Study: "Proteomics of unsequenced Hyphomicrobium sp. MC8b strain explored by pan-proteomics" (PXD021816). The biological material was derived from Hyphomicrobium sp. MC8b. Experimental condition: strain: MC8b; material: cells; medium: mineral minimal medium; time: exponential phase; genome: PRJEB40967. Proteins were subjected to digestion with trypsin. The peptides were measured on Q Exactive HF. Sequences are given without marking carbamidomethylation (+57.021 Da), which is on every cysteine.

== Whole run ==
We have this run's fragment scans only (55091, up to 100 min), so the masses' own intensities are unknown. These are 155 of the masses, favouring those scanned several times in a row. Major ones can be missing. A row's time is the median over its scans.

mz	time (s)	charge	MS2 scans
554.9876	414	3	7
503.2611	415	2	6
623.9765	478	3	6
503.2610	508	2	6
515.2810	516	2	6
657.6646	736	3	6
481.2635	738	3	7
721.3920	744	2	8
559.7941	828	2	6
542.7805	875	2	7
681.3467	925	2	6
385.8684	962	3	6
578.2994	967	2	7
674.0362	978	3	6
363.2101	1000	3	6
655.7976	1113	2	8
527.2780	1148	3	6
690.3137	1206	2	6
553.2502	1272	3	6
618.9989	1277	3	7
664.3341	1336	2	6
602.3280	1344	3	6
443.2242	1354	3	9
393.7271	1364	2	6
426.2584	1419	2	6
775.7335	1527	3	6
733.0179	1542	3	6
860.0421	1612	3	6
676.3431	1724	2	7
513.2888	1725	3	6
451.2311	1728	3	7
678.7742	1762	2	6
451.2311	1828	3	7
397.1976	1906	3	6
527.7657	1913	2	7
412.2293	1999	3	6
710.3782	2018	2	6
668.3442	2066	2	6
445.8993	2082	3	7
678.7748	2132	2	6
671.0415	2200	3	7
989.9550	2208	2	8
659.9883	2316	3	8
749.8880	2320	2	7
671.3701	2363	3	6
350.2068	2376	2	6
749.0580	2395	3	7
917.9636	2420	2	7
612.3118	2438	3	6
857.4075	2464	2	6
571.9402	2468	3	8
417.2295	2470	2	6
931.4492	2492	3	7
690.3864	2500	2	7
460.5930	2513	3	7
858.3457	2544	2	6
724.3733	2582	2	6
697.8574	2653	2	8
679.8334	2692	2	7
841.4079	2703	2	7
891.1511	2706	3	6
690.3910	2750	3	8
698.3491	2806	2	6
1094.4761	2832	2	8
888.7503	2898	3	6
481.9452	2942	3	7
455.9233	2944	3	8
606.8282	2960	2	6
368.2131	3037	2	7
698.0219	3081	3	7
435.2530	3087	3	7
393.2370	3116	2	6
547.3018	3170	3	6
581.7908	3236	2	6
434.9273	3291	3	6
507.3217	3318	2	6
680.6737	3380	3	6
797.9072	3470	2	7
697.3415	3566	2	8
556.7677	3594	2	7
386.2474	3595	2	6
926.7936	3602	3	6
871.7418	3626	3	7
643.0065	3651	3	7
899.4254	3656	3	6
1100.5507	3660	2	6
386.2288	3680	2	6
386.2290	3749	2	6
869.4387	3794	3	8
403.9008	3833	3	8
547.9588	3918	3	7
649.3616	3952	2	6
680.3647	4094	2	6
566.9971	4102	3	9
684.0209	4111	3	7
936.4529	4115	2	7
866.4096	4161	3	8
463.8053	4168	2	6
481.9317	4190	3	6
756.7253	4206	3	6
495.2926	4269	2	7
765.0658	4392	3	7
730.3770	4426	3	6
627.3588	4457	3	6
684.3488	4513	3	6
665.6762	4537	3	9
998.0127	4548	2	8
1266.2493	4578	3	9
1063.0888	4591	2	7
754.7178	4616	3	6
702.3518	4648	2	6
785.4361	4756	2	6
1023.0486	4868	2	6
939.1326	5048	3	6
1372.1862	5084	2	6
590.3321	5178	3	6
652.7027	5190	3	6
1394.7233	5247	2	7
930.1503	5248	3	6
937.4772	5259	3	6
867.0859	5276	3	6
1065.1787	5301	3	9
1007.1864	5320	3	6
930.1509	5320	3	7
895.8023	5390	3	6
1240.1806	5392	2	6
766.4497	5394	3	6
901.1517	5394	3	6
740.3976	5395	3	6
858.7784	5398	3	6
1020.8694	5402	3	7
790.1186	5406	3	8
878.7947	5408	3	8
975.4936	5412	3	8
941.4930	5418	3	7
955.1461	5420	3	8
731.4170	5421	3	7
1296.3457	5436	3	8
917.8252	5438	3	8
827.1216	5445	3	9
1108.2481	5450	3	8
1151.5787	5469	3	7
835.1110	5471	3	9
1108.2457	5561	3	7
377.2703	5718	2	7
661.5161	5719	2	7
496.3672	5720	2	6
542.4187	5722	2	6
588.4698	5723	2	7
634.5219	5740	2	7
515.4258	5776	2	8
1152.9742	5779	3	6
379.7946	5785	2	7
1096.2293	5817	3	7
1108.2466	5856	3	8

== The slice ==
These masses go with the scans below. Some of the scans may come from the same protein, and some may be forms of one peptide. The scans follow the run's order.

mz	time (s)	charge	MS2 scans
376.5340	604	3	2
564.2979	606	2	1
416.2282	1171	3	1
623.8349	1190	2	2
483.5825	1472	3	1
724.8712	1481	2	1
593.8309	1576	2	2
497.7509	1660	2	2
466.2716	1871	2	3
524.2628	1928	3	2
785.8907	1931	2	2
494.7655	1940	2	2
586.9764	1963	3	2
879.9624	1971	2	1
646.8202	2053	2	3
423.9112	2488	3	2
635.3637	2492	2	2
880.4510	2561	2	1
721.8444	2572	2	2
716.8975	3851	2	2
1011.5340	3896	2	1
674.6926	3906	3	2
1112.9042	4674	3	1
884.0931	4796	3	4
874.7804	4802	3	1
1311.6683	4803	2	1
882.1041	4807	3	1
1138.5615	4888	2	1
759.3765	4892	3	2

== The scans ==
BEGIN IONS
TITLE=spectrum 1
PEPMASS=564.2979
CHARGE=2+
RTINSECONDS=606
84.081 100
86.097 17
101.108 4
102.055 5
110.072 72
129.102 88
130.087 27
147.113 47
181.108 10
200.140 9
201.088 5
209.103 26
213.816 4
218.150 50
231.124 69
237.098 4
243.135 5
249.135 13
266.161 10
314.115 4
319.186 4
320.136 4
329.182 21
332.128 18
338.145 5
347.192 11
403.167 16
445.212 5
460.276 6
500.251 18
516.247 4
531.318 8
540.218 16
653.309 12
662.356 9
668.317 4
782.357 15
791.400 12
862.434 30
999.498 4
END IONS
Shortlist: no peptide assigned

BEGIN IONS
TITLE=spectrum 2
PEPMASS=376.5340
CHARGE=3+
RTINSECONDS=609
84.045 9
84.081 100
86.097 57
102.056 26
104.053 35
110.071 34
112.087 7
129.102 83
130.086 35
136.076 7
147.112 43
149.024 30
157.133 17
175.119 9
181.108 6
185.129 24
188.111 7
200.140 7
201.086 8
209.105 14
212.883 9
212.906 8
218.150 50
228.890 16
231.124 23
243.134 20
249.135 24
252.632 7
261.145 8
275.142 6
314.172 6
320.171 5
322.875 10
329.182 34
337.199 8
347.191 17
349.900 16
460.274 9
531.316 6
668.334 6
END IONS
Shortlist: unidentified

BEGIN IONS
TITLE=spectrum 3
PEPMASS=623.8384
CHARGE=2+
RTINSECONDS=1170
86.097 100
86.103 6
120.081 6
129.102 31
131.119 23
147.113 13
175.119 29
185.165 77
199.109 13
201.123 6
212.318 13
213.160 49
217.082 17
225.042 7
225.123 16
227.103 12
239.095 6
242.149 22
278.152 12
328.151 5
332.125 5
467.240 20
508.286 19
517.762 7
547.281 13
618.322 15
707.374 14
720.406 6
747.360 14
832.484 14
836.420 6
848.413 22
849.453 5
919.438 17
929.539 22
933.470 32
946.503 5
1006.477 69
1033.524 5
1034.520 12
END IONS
Shortlist:
  IVTPETKAEMK (99%)
Annotation: 86.097 = immonium L/I; 185.165 = a2; 213.160 = b2; 933.470 = y8; 129.102 = y1-H2O; 467.240 = y8++; 707.374 = y6; 199.109 = int. TP; 147.113 = y1; 1034.520 = y9; 227.103 = int. PE; 278.152 = y2; 517.762 = y9++; 836.420 = y7; 201.123 = int. VT; 328.151 = int. TPE; 332.125 = int. AEM

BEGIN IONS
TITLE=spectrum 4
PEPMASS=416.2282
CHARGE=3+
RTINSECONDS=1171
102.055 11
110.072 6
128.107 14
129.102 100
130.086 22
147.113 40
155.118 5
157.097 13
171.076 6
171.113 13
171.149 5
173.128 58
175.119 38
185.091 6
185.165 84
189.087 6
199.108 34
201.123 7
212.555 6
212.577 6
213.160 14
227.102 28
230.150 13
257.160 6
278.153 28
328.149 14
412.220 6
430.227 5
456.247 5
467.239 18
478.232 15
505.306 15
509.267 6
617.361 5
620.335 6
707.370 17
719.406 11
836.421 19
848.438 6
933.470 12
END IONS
The same neutral mass as scan 3, at another charge and at about the same time. The peaks in common include scan 3's b2, y1, y2, y6, y7, y8 and y8++.
Shortlist:
  IVTPETKAEMK (99%)
Annotation: 129.102 = y1-H2O; 185.165 = a2; 147.113 = y1; 278.153 = y2; 130.086 = y1-NH3; 836.421 = y7; 467.239 = y8++; 707.370 = y6; 478.232 = y4; 213.160 = b2; 328.149 = int. TPE; 933.470 = y8; 102.055 = immonium E; 430.227 = int. ETKA; 456.247 = int. PETK

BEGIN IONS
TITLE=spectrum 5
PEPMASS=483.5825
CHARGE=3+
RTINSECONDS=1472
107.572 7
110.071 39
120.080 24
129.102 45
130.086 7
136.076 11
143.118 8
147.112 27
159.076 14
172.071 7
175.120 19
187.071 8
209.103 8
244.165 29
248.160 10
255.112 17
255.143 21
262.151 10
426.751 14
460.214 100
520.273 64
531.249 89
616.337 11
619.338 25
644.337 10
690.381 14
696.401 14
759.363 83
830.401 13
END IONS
Shortlist:
  RSTDALDAVGNTTK (99%)
Protein: K(+)-insensitive pyrophosphate-energized proton pump (hppA, A0A1I7NEA1, Hyphomicrobium facile)
Annotation: 460.214 = b4; 531.249 = b5; 759.363 = b7; 520.273 = y5; 129.102 = y1-H2O; 147.112 = y1; 619.338 = y6; 159.076 = int. DA-CO; 690.381 = y7; 830.401 = b8; 616.337 = a6; 248.160 = y2; 644.337 = b6; 187.071 = int. DA; 172.071 = int. GN; 130.086 = y1-NH3

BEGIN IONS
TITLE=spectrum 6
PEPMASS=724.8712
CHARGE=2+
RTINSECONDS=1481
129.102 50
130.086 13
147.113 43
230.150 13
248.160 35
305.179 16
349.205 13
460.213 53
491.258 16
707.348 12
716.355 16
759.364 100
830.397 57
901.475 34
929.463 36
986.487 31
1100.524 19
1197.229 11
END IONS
Same neutral mass as scan 5, in a different charge state and at about the same time. Recurring here: scan 5's b4, b7, b8, y1 and y2.
Shortlist:
  RSTDALDAVGNTTK (99%)
Protein: K(+)-insensitive pyrophosphate-energized proton pump (hppA, A0A1I7NEA1, Hyphomicrobium facile)
Annotation: 759.364 = b7; 830.397 = b8; 460.213 = b4; 129.102 = y1-H2O; 147.113 = y1; 929.463 = b9; 248.160 = y2; 901.475 = y9-NH3; 986.487 = b10; 1100.524 = b11; 716.355 = precursor-NH3++; 349.205 = y3; 130.086 = y1-NH3; 230.150 = y2-H2O

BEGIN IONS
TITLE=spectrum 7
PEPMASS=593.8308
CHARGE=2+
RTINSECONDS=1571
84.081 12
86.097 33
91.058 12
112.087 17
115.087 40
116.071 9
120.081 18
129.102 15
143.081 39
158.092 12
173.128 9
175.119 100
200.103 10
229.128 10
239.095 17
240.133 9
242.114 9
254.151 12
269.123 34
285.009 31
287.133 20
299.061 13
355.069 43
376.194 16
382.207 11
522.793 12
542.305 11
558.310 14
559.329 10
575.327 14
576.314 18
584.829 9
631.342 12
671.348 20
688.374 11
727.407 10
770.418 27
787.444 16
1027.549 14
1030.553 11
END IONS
Shortlist:
  AAGSIVEEVRR (99%)
Protein: K(+)-insensitive pyrophosphate-energized proton pump (hppA, A0A1I7NEA1, Hyphomicrobium facile)
Annotation: 175.119 = y1; 115.087 = a2; 143.081 = b2; 269.123 = b4-H2O; 86.097 = immonium L/I; 770.418 = y6-NH3; 671.348 = y5-NH3; 287.133 = b4; 112.087 = immonium R-NH3; 787.444 = y6; 1027.549 = y9-NH3; 558.310 = y10++; 522.793 = y9++; 158.092 = y1-NH3; 382.207 = b5-H2O; 542.305 = y4-NH3; 688.374 = y5; 200.103 = b3; 559.329 = y4; 584.829 = precursor-H2O++

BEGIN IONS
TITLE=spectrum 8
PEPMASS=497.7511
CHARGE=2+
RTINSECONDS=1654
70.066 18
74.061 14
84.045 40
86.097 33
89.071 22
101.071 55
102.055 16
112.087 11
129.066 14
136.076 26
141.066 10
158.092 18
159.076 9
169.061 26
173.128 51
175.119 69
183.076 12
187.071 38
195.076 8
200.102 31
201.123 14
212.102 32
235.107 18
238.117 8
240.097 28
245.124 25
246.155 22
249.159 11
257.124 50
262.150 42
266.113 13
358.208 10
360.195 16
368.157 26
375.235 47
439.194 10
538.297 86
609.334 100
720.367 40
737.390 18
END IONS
Shortlist:
  EGAQAYLSR (99%)
Protein: a variant or close relative of K(+)-insensitive pyrophosphate-energized proton pump (hppA, A0A1I7NEA1, Hyphomicrobium facile)
Annotation: 609.334 = y5; 538.297 = y4; 175.119 = y1; 101.071 = immonium Q; 173.128 = int. LS-CO; 257.124 = int. GAQ; 375.235 = y3; 262.150 = y2; 84.045 = immonium E-H2O; 720.367 = y6-NH3; 187.071 = b2; 86.097 = immonium L/I; 200.102 = int. AQ; 240.097 = b3-H2O; 136.076 = immonium Y; 169.061 = b2-H2O; 368.157 = b4-H2O; 245.124 = y2-NH3; 737.390 = y6; 158.092 = y1-NH3; 235.107 = int. AY; 360.195 = y6-H2O++; 102.055 = a1; 201.123 = int. LS; 129.066 = int. GA; 112.087 = immonium R-NH3; 439.194 = b5-H2O; 358.208 = y3-NH3; 159.076 = a2

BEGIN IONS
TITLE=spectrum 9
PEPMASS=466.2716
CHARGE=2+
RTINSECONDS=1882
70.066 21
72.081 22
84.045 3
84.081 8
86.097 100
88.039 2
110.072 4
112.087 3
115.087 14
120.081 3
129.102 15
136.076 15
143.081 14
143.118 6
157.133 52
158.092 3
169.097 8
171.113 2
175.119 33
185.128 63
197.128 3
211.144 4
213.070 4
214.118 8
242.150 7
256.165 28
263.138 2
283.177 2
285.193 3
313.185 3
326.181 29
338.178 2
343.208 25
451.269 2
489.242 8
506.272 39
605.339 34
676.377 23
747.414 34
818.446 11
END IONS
Shortlist:
  LAAAVYPAR (99%)
Protein: Glycerate 2-kinase (SAMN04488557_0603, A0A1I7MWS1, Hyphomicrobium facile)
Annotation: 86.097 = immonium L/I; 185.128 = b2; 157.133 = a2; 506.272 = y4; 605.339 = y5; 747.414 = y7; 175.119 = y1; 326.181 = y3-NH3; 256.165 = b3; 343.208 = y3; 676.377 = y6; 72.081 = immonium V; 70.066 = immonium P; 136.076 = immonium Y; 115.087 = int. AA-CO; 143.081 = int. AA; 818.446 = y8; 169.097 = int. PA; 214.118 = int. AAA; 489.242 = y4-NH3; 242.150 = int. AAV; 143.118 = int. AV-CO; 158.092 = y1-NH3; 313.185 = int. AAAV; 112.087 = immonium R-NH3; 263.138 = int. VY; 171.113 = int. AV

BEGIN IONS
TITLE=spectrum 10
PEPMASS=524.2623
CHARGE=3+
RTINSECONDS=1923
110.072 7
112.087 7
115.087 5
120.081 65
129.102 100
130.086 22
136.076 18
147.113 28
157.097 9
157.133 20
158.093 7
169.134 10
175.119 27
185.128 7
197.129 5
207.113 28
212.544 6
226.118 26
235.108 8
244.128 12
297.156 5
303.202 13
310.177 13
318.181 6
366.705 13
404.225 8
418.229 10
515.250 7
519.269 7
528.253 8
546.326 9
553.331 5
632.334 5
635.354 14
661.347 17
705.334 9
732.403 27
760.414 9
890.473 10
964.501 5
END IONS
Shortlist:
  KSFEDGFVDKDGVK (99%)
Protein: K(+)-insensitive pyrophosphate-energized proton pump (hppA, A0A1I7NEA1, Hyphomicrobium facile)
Annotation: 129.102 = y1-H2O; 120.081 = immonium F; 147.113 = y1; 130.086 = y1-NH3; 661.347 = y6; 303.202 = y3; 890.473 = y8-NH3; 418.229 = y4; 546.326 = y5; 760.414 = y7; 964.501 = y9

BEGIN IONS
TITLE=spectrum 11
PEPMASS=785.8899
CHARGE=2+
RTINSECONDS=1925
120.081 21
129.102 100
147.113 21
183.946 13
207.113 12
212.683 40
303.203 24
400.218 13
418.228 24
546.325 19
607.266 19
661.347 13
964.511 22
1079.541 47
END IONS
The same neutral mass as scan 10, at another charge and at about the same time. The peaks in common include scan 10's y1, y3, y4, y5, y6 and y9.
Shortlist:
  KSFEDGFVDKDGVK (99%)
Protein: K(+)-insensitive pyrophosphate-energized proton pump (hppA, A0A1I7NEA1, Hyphomicrobium facile)
Annotation: 129.102 = y1-H2O; 1079.541 = y10; 303.203 = y3; 418.228 = y4; 964.511 = y9; 120.081 = immonium F; 147.113 = y1; 546.325 = y5; 607.266 = b5; 661.347 = y6; 400.218 = y4-H2O

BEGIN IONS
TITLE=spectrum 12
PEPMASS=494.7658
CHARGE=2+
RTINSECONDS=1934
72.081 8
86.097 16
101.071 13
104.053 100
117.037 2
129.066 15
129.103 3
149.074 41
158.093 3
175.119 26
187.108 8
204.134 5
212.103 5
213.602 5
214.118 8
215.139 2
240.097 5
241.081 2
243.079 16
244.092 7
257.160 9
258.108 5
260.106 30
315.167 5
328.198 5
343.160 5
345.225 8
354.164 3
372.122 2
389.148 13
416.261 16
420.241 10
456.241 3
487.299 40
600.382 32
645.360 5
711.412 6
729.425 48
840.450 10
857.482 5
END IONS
Shortlist:
  MQEIAAAVR (99%)
Protein: K(+)-insensitive pyrophosphate-energized proton pump (hppA, A0A1I7NEA1, Hyphomicrobium facile)
Annotation: 104.053 = immonium M; 729.425 = y7; 487.299 = y5; 600.382 = y6; 260.106 = b2; 175.119 = y1; 416.261 = y4; 86.097 = immonium L/I; 243.079 = b2-NH3; 101.071 = immonium Q; 389.148 = b3; 420.241 = y8-H2O++; 840.450 = y8-NH3; 257.160 = y2-NH3; 72.081 = immonium V; 345.225 = y3; 214.118 = int. AAA; 711.412 = y7-H2O; 857.482 = y8; 328.198 = y3-NH3; 258.108 = int. QE; 240.097 = int. QE-H2O; 158.093 = y1-NH3; 372.122 = b3-NH3

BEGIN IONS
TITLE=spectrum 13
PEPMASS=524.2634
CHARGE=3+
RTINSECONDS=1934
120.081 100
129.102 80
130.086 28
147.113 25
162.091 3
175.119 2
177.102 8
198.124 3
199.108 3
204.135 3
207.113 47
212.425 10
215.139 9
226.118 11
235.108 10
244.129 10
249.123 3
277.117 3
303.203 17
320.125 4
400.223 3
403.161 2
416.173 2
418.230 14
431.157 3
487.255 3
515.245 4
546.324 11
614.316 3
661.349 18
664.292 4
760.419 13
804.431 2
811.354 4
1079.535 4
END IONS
The same neutral mass as scan 11, at another charge and at about the same time. Shared peaks include that scan's y1, y3, y4, y5, y6 and y10.
Shortlist:
  KSFEDGFVDKDGVK (99%)
Protein: K(+)-insensitive pyrophosphate-energized proton pump (hppA, A0A1I7NEA1, Hyphomicrobium facile)
Annotation: 120.081 = immonium F; 129.102 = y1-H2O; 207.113 = int. SF-CO; 130.086 = y1-NH3; 147.113 = y1; 661.349 = y6; 303.203 = y3; 418.230 = y4; 760.419 = y7; 546.324 = y5; 244.129 = int. DK; 235.108 = int. SF; 664.292 = b6; 811.354 = b7; 320.125 = int. DGF; 1079.535 = y10; 198.124 = b2-H2O; 199.108 = b2-NH3; 277.117 = int. FE; 249.123 = int. FE-CO

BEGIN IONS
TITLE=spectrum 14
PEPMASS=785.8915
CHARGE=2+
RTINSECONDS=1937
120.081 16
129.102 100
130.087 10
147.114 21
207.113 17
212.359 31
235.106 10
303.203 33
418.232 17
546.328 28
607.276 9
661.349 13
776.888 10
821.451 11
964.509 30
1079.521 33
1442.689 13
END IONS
The same neutral mass as scan 13, at another charge and at about the same time. Recurring here: that scan's y1, y3, y4, y5, y6 and y10.
Shortlist:
  KSFEDGFVDKDGVK (99%)
Protein: K(+)-insensitive pyrophosphate-energized proton pump (hppA, A0A1I7NEA1, Hyphomicrobium facile)
Annotation: 129.102 = y1-H2O; 1079.521 = y10; 303.203 = y3; 964.509 = y9; 546.328 = y5; 147.114 = y1; 418.232 = y4; 120.081 = immonium F; 1442.689 = y13; 661.349 = y6; 130.087 = y1-NH3; 776.888 = precursor-H2O++; 607.276 = b5

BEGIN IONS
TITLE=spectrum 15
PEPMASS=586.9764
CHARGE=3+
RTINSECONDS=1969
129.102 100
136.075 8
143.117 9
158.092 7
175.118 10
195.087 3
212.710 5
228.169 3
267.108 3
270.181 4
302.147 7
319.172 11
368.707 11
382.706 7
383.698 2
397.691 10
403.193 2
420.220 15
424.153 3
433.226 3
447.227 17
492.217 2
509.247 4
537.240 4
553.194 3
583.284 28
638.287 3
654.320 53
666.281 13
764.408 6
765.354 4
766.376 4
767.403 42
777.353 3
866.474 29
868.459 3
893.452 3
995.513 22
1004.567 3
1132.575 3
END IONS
Shortlist:
  VKLDNGHEVIAYTSGR (95%)
Protein: Translation initiation factor IF-1 (infA, A0A1I7NPZ7, Hyphomicrobium facile)
Annotation: 654.320 = y6; 767.403 = y7; 866.474 = y8; 583.284 = y5; 995.513 = y9; 447.227 = b8++; 420.220 = y4; 319.172 = y3; 175.118 = y1; 136.075 = immonium Y; 158.092 = y1-NH3; 382.706 = b7++; 302.147 = y3-NH3; 764.408 = b7; 766.376 = y14++; 893.452 = b8; 267.108 = int. HE; 228.169 = b2; 1132.575 = y10; 195.087 = int. GH; 403.193 = y4-NH3

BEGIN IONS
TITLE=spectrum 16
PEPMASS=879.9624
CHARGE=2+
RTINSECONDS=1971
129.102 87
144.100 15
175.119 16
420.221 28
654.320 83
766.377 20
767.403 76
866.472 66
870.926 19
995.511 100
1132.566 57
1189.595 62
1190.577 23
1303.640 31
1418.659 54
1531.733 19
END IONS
Same neutral mass as scan 15, in a different charge state and at about the same time. The peaks in common include scan 15's y1, y4, y6, y7, y8, y9, y10 and y14++.
Shortlist:
  VKLDNGHEVIAYTSGR (99%)
Protein: Translation initiation factor IF-1 (infA, A0A1I7NPZ7, Hyphomicrobium facile)
Annotation: 995.511 = y9; 654.320 = y6; 767.403 = y7; 866.472 = y8; 1189.595 = y11; 1132.566 = y10; 1418.659 = y13; 1303.640 = y12; 420.221 = y4; 766.377 = y14++; 1531.733 = y14; 175.119 = y1

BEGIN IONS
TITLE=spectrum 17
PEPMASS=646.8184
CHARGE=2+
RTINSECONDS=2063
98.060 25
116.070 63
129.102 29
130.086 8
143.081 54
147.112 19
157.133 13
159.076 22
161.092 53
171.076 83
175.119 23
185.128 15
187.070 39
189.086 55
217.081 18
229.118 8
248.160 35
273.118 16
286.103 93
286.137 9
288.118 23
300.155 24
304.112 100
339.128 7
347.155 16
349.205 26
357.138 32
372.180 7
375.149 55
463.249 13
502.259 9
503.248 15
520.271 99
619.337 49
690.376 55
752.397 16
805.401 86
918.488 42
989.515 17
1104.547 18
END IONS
Against scan 5, the neutral mass is about 156.10 Da lighter. The peaks in common include scan 5's y1, y2, y5, y6 and y7. Shifted by that mass: scan 5's b4 to 304.112 (b3 here), b5 to 375.149 (b4 here).
Shortlist:
  STDALDAVGNTTK (99%)
Protein: K(+)-insensitive pyrophosphate-energized proton pump (hppA, A0A1I7NEA1, Hyphomicrobium facile)
Annotation: 304.112 = b3; 520.271 = y5; 286.103 = b3-H2O; 805.401 = y8; 171.076 = b2-H2O; 690.376 = y7; 189.086 = b2; 375.149 = b4; 161.092 = a2; 619.337 = y6; 918.488 = y9; 187.070 = int. DA; 248.160 = y2; 357.138 = b4-H2O; 129.102 = y1-H2O; 349.205 = y3; 300.155 = int. DAL; 288.118 = int. TDA; 159.076 = int. DA-CO; 147.112 = y1; 217.081 = int. TD; 1104.547 = y11; 989.515 = y10; 273.118 = int. GNT; 347.155 = a4; 503.248 = y5-NH3; 185.128 = int. AL; 157.133 = int. AL-CO; 463.249 = y4; 502.259 = y5-H2O; 286.137 = int. DAV; 229.118 = int. LD; 130.086 = y1-NH3

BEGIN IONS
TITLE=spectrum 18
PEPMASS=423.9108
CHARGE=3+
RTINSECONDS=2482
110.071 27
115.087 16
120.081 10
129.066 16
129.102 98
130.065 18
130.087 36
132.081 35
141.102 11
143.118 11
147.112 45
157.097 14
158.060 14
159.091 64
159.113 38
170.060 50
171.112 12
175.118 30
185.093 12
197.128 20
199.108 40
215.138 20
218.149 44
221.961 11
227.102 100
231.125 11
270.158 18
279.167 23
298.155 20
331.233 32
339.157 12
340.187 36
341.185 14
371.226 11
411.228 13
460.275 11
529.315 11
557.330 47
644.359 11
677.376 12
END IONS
Shortlist:
  WKITPSPEIAK (99%)
Protein: Glycerate 2-kinase (SAMN04488557_0603, A0A1I7MWS1, Hyphomicrobium facile)
Annotation: 129.102 = y1-H2O; 159.091 = immonium W; 557.330 = y5; 147.112 = y1; 218.149 = y2; 340.187 = int. PEI; 130.087 = y1-NH3; 331.233 = y3; 279.167 = y5++; 298.155 = b2-NH3; 644.359 = y6; 529.315 = b4; 460.275 = y4

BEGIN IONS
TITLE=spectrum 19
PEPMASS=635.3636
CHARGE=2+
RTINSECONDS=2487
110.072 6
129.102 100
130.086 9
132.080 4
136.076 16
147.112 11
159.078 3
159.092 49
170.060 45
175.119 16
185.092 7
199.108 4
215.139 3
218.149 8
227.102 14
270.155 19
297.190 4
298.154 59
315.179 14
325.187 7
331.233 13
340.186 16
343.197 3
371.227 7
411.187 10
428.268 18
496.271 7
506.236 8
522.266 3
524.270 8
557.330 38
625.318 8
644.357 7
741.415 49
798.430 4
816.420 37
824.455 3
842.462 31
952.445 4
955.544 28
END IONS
Same neutral mass as scan 18, in a different charge state and at about the same time. Recurring here: scan 18's y1, y2, y3, y5 and y6.
Shortlist:
  WKITPSPEIAK (99%)
Protein: Glycerate 2-kinase (SAMN04488557_0603, A0A1I7MWS1, Hyphomicrobium facile)
Annotation: 129.102 = y1-H2O; 298.154 = b2-NH3; 159.092 = immonium W; 741.415 = y7; 557.330 = y5; 842.462 = y8; 955.544 = y9; 428.268 = b3; 340.186 = int. PEI; 315.179 = b2; 227.102 = int. PE; 331.233 = y3; 147.112 = y1; 411.187 = int. PSPE; 130.086 = y1-NH3; 218.149 = y2; 524.270 = int. PSPEI; 185.092 = int. PS; 644.357 = y6; 199.108 = int. TP; 824.455 = y8-H2O; 215.139 = int. IT

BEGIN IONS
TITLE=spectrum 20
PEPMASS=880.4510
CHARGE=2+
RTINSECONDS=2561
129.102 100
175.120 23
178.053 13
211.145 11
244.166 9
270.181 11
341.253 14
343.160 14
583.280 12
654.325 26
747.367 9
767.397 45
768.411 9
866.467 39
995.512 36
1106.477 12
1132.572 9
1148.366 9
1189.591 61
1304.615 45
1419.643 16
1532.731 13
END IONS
Against scan 16, the neutral mass is about 0.98 Da heavier. The peaks in common include that scan's y1, y6, y7, y8, y9, y10 and y11. Moved by the same mass: scan 16's y12 to 1304.615, y13 to 1419.643, y14 to 1532.731.
Shortlist:
  VKLDN[Deamidated]GHEVIAYTSGR (98%)
Protein: Translation initiation factor IF-1 (infA, A0A1I7NPZ7, Hyphomicrobium facile)
Annotation: 1189.591 = y11; 1304.615 = y12; 767.397 = y7; 866.467 = y8; 995.512 = y9; 654.325 = y6; 175.120 = y1; 1419.643 = y13; 341.253 = b3; 1532.731 = y14; 583.280 = y5; 211.145 = b2-NH3; 1132.572 = y10; 747.367 = b7-H2O

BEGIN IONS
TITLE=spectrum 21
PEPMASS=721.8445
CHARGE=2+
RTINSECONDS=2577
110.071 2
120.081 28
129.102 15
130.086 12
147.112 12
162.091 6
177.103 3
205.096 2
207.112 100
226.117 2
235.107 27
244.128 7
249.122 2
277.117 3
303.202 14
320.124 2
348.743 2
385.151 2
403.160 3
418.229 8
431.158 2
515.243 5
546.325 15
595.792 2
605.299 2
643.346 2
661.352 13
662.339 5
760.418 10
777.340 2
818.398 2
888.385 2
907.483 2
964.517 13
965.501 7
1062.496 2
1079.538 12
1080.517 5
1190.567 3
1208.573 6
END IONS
Against scan 10, the neutral mass is about 128.09 Da lighter. Recurring here: that scan's y1, y3, y4, y5, y6, y7 and y9.
Shortlist:
  SFEDGFVDKDGVK (99%)
Protein: K(+)-insensitive pyrophosphate-energized proton pump (hppA, A0A1I7NEA1, Hyphomicrobium facile)
Annotation: 207.112 = a2; 120.081 = immonium F; 235.107 = b2; 129.102 = y1-H2O; 546.325 = y5; 303.202 = y3; 964.517 = y9; 661.352 = y6; 1079.538 = y10; 130.086 = y1-NH3; 147.112 = y1; 760.418 = y7; 418.229 = y4; 244.128 = int. DK; 1208.573 = y11; 1190.567 = y11-H2O; 277.117 = int. FE; 177.103 = int. GF-CO; 320.124 = int. DGF; 595.792 = y11-H2O++; 1062.496 = y10-NH3; 907.483 = y8; 205.096 = int. GF; 249.122 = int. FE-CO; 643.346 = y6-H2O

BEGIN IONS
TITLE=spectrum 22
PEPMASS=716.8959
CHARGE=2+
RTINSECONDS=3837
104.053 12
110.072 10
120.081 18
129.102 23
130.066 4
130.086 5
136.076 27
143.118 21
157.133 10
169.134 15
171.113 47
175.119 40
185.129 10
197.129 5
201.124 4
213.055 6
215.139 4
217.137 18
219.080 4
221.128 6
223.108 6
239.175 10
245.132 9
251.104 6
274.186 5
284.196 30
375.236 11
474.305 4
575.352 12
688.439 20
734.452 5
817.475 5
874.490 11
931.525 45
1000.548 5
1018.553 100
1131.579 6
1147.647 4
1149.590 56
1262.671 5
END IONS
Shortlist:
  VAIMSGGELTVTVR (99%)
Protein: Glycerate 2-kinase (SAMN04488557_0603, A0A1I7MWS1, Hyphomicrobium facile)
Annotation: 1018.553 = y10; 1149.590 = y11; 171.113 = b2; 931.525 = y9; 175.119 = y1; 284.196 = b3; 143.118 = a2; 688.439 = y6; 217.137 = int. IM-CO; 575.352 = y5; 104.053 = immonium M; 375.236 = y3; 874.490 = y8; 185.129 = int. AI; 157.133 = int. AI-CO; 245.132 = int. IM; 1131.579 = y11-H2O; 1262.671 = y12; 274.186 = y2; 197.129 = int. LT-H2O; 1000.548 = y10-H2O; 817.475 = y7; 215.139 = int. LT; 201.124 = int. TV; 219.080 = int. MS; 474.305 = y4

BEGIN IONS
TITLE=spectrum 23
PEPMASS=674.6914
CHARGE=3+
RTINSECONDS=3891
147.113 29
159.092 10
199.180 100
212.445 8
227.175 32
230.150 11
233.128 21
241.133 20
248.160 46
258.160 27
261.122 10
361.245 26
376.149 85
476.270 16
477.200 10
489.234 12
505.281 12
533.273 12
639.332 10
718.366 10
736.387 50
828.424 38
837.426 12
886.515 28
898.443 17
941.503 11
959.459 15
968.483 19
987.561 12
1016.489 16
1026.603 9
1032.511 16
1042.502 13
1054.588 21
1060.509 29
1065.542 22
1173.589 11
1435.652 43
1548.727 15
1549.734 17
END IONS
Shortlist:
  ILAGDRVTVEMTPYDLTK (99%)
Protein: Translation initiation factor IF-1 (infA, A0A1I7NPZ7, Hyphomicrobium facile)
Annotation: 199.180 = a2; 376.149 = int. PYD; 736.387 = y6; 248.160 = y2; 227.175 = b2; 147.113 = y1; 361.245 = y3; 1054.588 = b10; 233.128 = int. PY-CO; 968.483 = y8; 898.443 = y16++; 476.270 = y4; 489.234 = int. PYDL; 837.426 = y7; 230.150 = y2-H2O; 639.332 = y5; 261.122 = int. PY; 477.200 = int. TPYD

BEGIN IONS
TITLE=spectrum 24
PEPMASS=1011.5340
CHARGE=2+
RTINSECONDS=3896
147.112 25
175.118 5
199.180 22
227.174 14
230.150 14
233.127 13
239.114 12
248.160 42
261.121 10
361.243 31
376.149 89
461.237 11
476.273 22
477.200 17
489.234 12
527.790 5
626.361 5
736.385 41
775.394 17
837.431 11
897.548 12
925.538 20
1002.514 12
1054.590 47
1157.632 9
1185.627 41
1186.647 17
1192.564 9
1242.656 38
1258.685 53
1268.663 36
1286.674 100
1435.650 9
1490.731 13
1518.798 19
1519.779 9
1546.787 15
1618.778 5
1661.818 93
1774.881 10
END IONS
The same neutral mass as scan 23, at another charge and at about the same time. Recurring here: that scan's b2, b10, y1, y2, y3, y4, y6 and y7.
Shortlist:
  ILAGDRVTVEMTPYDLTK (99%)
Protein: Translation initiation factor IF-1 (infA, A0A1I7NPZ7, Hyphomicrobium facile)
Annotation: 1286.674 = b12; 1661.818 = b15; 376.149 = int. PYD; 1258.685 = a12; 1054.590 = b10; 248.160 = y2; 736.385 = y6; 1185.627 = b11; 1268.663 = b12-H2O; 361.243 = y3; 147.112 = y1; 199.180 = a2; 476.273 = y4; 925.538 = b9; 1518.798 = a14; 477.200 = int. TPYD; 1546.787 = b14; 227.174 = b2; 230.150 = y2-H2O; 233.127 = int. PY-CO; 897.548 = a9; 489.234 = int. PYDL; 837.431 = y7; 261.121 = int. PY; 1157.632 = a11; 626.361 = b6

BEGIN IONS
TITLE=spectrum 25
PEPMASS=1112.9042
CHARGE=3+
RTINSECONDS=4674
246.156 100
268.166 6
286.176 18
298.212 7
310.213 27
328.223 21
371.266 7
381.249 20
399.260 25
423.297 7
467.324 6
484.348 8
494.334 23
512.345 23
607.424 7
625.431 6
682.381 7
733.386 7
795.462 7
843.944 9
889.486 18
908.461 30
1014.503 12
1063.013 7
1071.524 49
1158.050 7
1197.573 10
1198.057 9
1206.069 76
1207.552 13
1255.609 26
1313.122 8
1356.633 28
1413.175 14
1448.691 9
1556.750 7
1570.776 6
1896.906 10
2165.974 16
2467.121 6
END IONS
Shortlist:
  LLTLAISDVPGDNPDEIGSGPTVADRSTLADAR (90%)
Protein: Glycerate 2-kinase (SAMN04488557_0603, A0A1I7MWS1, Hyphomicrobium facile)
Annotation: 246.156 = y2; 1206.069 = y24++; 1071.524 = y21++; 908.461 = y18++; 1356.633 = y27++; 310.213 = b3-H2O; 1255.609 = y25++; 399.260 = int. LTLA; 512.345 = b5; 494.334 = b5-H2O; 328.223 = b3; 889.486 = y8; 286.176 = int. TLA; 1413.175 = y28++; 1014.503 = y20++; 1197.573 = y24-NH3++; 1448.691 = y29++; 843.944 = y17++; 1313.122 = y26++; 484.348 = a5; 423.297 = b4-H2O; 1063.013 = y21-NH3++; 1556.750 = y16-NH3; 607.424 = b6-H2O; 733.386 = y7; 298.212 = int. LAI; 268.166 = int. TLA-H2O; 625.431 = b6

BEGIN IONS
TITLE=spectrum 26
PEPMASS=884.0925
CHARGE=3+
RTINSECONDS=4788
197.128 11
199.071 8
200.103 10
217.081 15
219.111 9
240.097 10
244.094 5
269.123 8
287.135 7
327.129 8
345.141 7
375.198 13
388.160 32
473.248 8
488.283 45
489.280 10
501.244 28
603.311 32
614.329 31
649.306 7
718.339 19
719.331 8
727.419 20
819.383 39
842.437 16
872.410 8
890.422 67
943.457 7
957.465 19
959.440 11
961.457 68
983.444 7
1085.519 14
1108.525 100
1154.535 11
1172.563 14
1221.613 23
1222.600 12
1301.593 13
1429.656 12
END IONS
Shortlist: unidentified

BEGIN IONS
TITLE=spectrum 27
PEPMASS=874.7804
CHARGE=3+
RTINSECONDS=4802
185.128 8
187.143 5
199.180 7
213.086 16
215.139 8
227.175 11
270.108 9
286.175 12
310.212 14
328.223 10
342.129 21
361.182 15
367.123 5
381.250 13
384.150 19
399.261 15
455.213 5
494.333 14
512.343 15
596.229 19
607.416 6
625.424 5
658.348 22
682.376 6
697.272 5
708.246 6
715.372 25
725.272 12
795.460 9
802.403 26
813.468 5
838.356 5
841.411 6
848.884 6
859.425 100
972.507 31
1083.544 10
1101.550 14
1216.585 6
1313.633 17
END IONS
Compared with scan 25, the neutral mass is about 714.37 Da lighter. Recurring here: that scan's b3, b5 and b6. Shifted by that mass, divided by the ion's charge: scan 25's y24++ to 848.884 (y17++ here).
Shortlist:
  LLTLAISDVPGDNPDEIGSGPTVADR (98%)
Protein: Glycerate 2-kinase (SAMN04488557_0603, A0A1I7MWS1, Hyphomicrobium facile)
Annotation: 859.425 = y9; 972.507 = y10; 802.403 = y8; 715.372 = y7; 658.348 = y6; 342.129 = int. PDE; 596.229 = int. PGDNPD; 384.150 = int. PGDN; 1313.633 = y13; 213.086 = int. PD; 361.182 = y3; 399.261 = int. LTLA; 512.343 = b5; 1101.550 = y11; 310.212 = b3-H2O; 494.333 = b5-H2O; 286.175 = int. TLA; 227.175 = b2; 1083.544 = y11-H2O; 328.223 = b3; 270.108 = int. PGD; 215.139 = int. LT; 185.128 = int. LA; 199.180 = a2; 1216.585 = y12; 848.884 = y17++; 841.411 = y9-H2O; 607.416 = b6-H2O; 187.143 = int. LT-CO; 625.424 = b6; 455.213 = int. PDEI

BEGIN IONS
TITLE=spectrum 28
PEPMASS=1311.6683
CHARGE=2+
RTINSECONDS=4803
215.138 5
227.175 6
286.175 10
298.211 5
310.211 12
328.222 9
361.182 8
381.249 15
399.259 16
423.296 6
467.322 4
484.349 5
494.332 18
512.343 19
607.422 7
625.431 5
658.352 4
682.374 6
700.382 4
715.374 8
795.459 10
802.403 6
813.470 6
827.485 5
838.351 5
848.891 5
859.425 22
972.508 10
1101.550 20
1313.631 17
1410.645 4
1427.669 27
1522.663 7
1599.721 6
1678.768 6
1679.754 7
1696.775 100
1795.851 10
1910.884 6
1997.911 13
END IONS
The same neutral mass as scan 27, at another charge and at about the same time. Shared peaks include that scan's y6, y7, y8, y9, y10, y11, y13 and y17++.
Shortlist:
  LLTLAISDVPGDNPDEIGSGPTVADR (99%)
Protein: Glycerate 2-kinase (SAMN04488557_0603, A0A1I7MWS1, Hyphomicrobium facile)
Annotation: 1696.775 = y17; 1427.669 = y14; 859.425 = y9; 1101.550 = y11; 512.343 = b5; 494.332 = b5-H2O; 1313.631 = y13; 399.259 = int. LTLA; 1997.911 = y20; 310.211 = b3-H2O; 972.508 = y10; 1795.851 = y18; 286.175 = int. TLA; 328.222 = b3; 361.182 = y3; 715.374 = y7; 1679.754 = y17-NH3; 607.422 = b6-H2O; 1599.721 = y16; 1910.884 = y19; 227.175 = b2; 423.296 = b4-H2O; 1678.768 = y17-H2O; 802.403 = y8; 484.349 = a5; 298.211 = int. LAI; 625.431 = b6; 215.138 = int. LT; 827.485 = b8; 848.891 = y17++; 658.352 = y6; 1410.645 = y14-NH3

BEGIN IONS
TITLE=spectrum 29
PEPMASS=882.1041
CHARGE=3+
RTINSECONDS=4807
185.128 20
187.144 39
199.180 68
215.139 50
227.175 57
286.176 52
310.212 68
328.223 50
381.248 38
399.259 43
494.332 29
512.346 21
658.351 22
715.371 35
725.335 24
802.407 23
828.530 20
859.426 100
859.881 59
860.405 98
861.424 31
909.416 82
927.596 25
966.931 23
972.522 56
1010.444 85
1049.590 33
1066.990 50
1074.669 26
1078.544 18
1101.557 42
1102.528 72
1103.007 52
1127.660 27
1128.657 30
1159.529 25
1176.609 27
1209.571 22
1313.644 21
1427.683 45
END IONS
Relative to scan 28, the neutral mass is about 21.97 Da heavier. Recurring here: that scan's y6, y7, y8, y9, y10, y11, y13 and y14. Shifted by that mass, divided by the ion's charge: that scan's y17++ to 859.881.
Shortlist:
  LLTLAISDVPGDNPDEIGSGPTVADR + a sodium ion in place of a proton (+21.982 Da) (site open) (90%)
Protein: Glycerate 2-kinase (SAMN04488557_0603, A0A1I7MWS1, Hyphomicrobium facile)
Annotation: 859.426 = y9; 1010.444 = y20++; 909.416 = y18++; 199.180 = a2; 310.212 = b3-H2O; 859.881 = y17++; 227.175 = b2; 972.522 = y10; 286.176 = int. TLA; 1066.990 = y21++; 215.139 = int. LT; 328.223 = b3; 1427.683 = y14; 399.259 = int. LTLA; 1101.557 = y11; 187.144 = int. LT-CO; 715.371 = y7; 494.332 = b5-H2O; 966.931 = y19++; 802.407 = y8; 1209.571 = y24++; 658.351 = y6; 512.346 = b5; 1313.644 = y13; 185.128 = int. LA

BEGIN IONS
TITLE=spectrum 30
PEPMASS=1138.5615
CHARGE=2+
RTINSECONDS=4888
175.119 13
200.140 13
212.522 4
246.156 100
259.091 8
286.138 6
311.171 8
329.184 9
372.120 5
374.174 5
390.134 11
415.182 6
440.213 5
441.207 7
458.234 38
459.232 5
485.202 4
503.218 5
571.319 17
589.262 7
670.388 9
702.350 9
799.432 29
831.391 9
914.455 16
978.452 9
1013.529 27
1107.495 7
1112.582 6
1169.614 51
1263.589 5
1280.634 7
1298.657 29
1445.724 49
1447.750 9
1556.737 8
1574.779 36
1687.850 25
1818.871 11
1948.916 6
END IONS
Shortlist:
  AKEEMLEFEGVVDEVLPDAR (99%)
Protein: Translation initiation factor IF-1 (infA, A0A1I7NPZ7, Hyphomicrobium facile)
Annotation: 246.156 = y2; 1169.614 = y11; 1445.724 = y13; 458.234 = y4; 1574.779 = y14; 1298.657 = y12; 799.432 = y7; 1013.529 = y9; 1687.850 = y15; 571.319 = y5; 914.455 = y8; 200.140 = b2; 175.119 = y1; 390.134 = int. EEM; 1818.871 = b16; 978.452 = b8; 670.388 = y6; 329.184 = b3; 702.350 = b6; 831.391 = b7; 311.171 = b3-H2O; 259.091 = int. EE; 1556.737 = y14-H2O; 1107.495 = b9; 589.262 = b5; 1280.634 = y12-H2O; 441.207 = y4-NH3; 1112.582 = y10; 286.138 = int. EGV; 440.213 = b4-H2O; 372.120 = int. EEM-H2O; 374.174 = int. EML; 503.218 = int. EEML; 1263.589 = b11

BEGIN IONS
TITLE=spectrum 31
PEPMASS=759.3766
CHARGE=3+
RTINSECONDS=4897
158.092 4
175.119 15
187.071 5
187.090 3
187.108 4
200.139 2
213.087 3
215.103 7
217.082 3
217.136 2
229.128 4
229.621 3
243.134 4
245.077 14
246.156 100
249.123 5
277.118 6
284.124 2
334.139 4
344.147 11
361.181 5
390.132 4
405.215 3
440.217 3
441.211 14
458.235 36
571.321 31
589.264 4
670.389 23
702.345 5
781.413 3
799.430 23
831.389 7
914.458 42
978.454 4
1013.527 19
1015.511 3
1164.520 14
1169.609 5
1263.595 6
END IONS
The same neutral mass as scan 30, at another charge and at about the same time. Recurring here: that scan's y2, y4, y5, y6, y7, y8, y9 and y11.
Shortlist:
  AKEEMLEFEGVVDEVLPDAR (99%)
Protein: Translation initiation factor IF-1 (infA, A0A1I7NPZ7, Hyphomicrobium facile)
Annotation: 246.156 = y2; 914.458 = y8; 458.235 = y4; 571.321 = y5; 670.389 = y6; 799.430 = y7; 1013.527 = y9; 175.119 = y1; 1164.520 = b10; 441.211 = y4-NH3; 245.077 = int. DE; 344.147 = int. VDE; 215.103 = int. VD; 831.389 = b7; 277.118 = int. EF; 1263.595 = b11; 249.123 = int. EF-CO; 361.181 = y3; 702.345 = b6; 187.071 = int. EG; 1169.609 = y11; 334.139 = int. FEG; 243.134 = int. LE; 229.128 = y2-NH3; 187.108 = int. VD-CO; 390.132 = int. EEM; 158.092 = y1-NH3; 589.264 = b5; 978.454 = b8; 229.621 = y4++; 213.087 = int. PD; 440.217 = b4-H2O; 217.082 = int. DE-CO; 781.413 = y7-H2O; 200.139 = b2; 284.124 = int. PDA

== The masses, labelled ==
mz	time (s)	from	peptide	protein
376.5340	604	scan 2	unknown	-
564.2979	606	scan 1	unknown	-
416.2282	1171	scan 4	IVTPETKAEMK	-
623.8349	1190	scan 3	IVTPETKAEMK	-
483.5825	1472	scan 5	RSTDALDAVGNTTK	hppA
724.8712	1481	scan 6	RSTDALDAVGNTTK	hppA
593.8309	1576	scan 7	AAGSIVEEVRR	hppA
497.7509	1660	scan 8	EGAQAYLSR	a variant or close relative of hppA
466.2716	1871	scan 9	LAAAVYPAR	Glycerate 2-kinase (A0A1I7MWS1)
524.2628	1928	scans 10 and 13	KSFEDGFVDKDGVK	hppA
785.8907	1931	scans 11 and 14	KSFEDGFVDKDGVK	hppA
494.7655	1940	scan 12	MQEIAAAVR	hppA
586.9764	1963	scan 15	VKLDNGHEVIAYTSGR	infA
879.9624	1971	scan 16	VKLDNGHEVIAYTSGR	infA
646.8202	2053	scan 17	STDALDAVGNTTK	hppA
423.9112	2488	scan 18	WKITPSPEIAK	Glycerate 2-kinase (A0A1I7MWS1)
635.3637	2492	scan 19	WKITPSPEIAK	Glycerate 2-kinase (A0A1I7MWS1)
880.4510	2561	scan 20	VKLDN[Deamidated]GHEVIAYTSGR	infA
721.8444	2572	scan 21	SFEDGFVDKDGVK	hppA
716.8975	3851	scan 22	VAIMSGGELTVTVR	Glycerate 2-kinase (A0A1I7MWS1)
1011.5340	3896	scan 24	ILAGDRVTVEMTPYDLTK	infA
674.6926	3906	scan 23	ILAGDRVTVEMTPYDLTK	infA
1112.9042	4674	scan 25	LLTLAISDVPGDNPDEIGSGPTVADRSTLADAR	Glycerate 2-kinase (A0A1I7MWS1)
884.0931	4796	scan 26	unknown	-
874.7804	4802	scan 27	LLTLAISDVPGDNPDEIGSGPTVADR	Glycerate 2-kinase (A0A1I7MWS1)
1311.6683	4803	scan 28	LLTLAISDVPGDNPDEIGSGPTVADR	Glycerate 2-kinase (A0A1I7MWS1)
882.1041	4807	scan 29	LLTLAISDVPGDNPDEIGSGPTVADR and a sodium ion in place of a proton (+21.982 Da), position not fixed by the fragments	Glycerate 2-kinase (A0A1I7MWS1)
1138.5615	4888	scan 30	AKEEMLEFEGVVDEVLPDAR	infA
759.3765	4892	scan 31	AKEEMLEFEGVVDEVLPDAR	infA

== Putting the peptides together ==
- Scans 5, 6, 7, 8, 10, 11, 12, 13, 14, 17 and 21: 7 peptides of K(+)-insensitive pyrophosphate-energized proton pump (hppA, A0A1I7NEA1, Hyphomicrobium facile) or of its close relatives.
- Scans 9, 18, 19, 22, 25, 27, 28 and 29: 5 peptides of Glycerate 2-kinase (SAMN04488557_0603, A0A1I7MWS1, Hyphomicrobium facile). These scans cover residues 180-221, 227-237 and 315-328 of its 432 residues.
- Scans 15, 16, 20, 23, 24, 30 and 31: 3 peptides of Translation initiation factor IF-1 (infA, A0A1I7NPZ7, Hyphomicrobium facile). These scans cover residues 2-21, 24-39 and 47-64 of its 100 residues.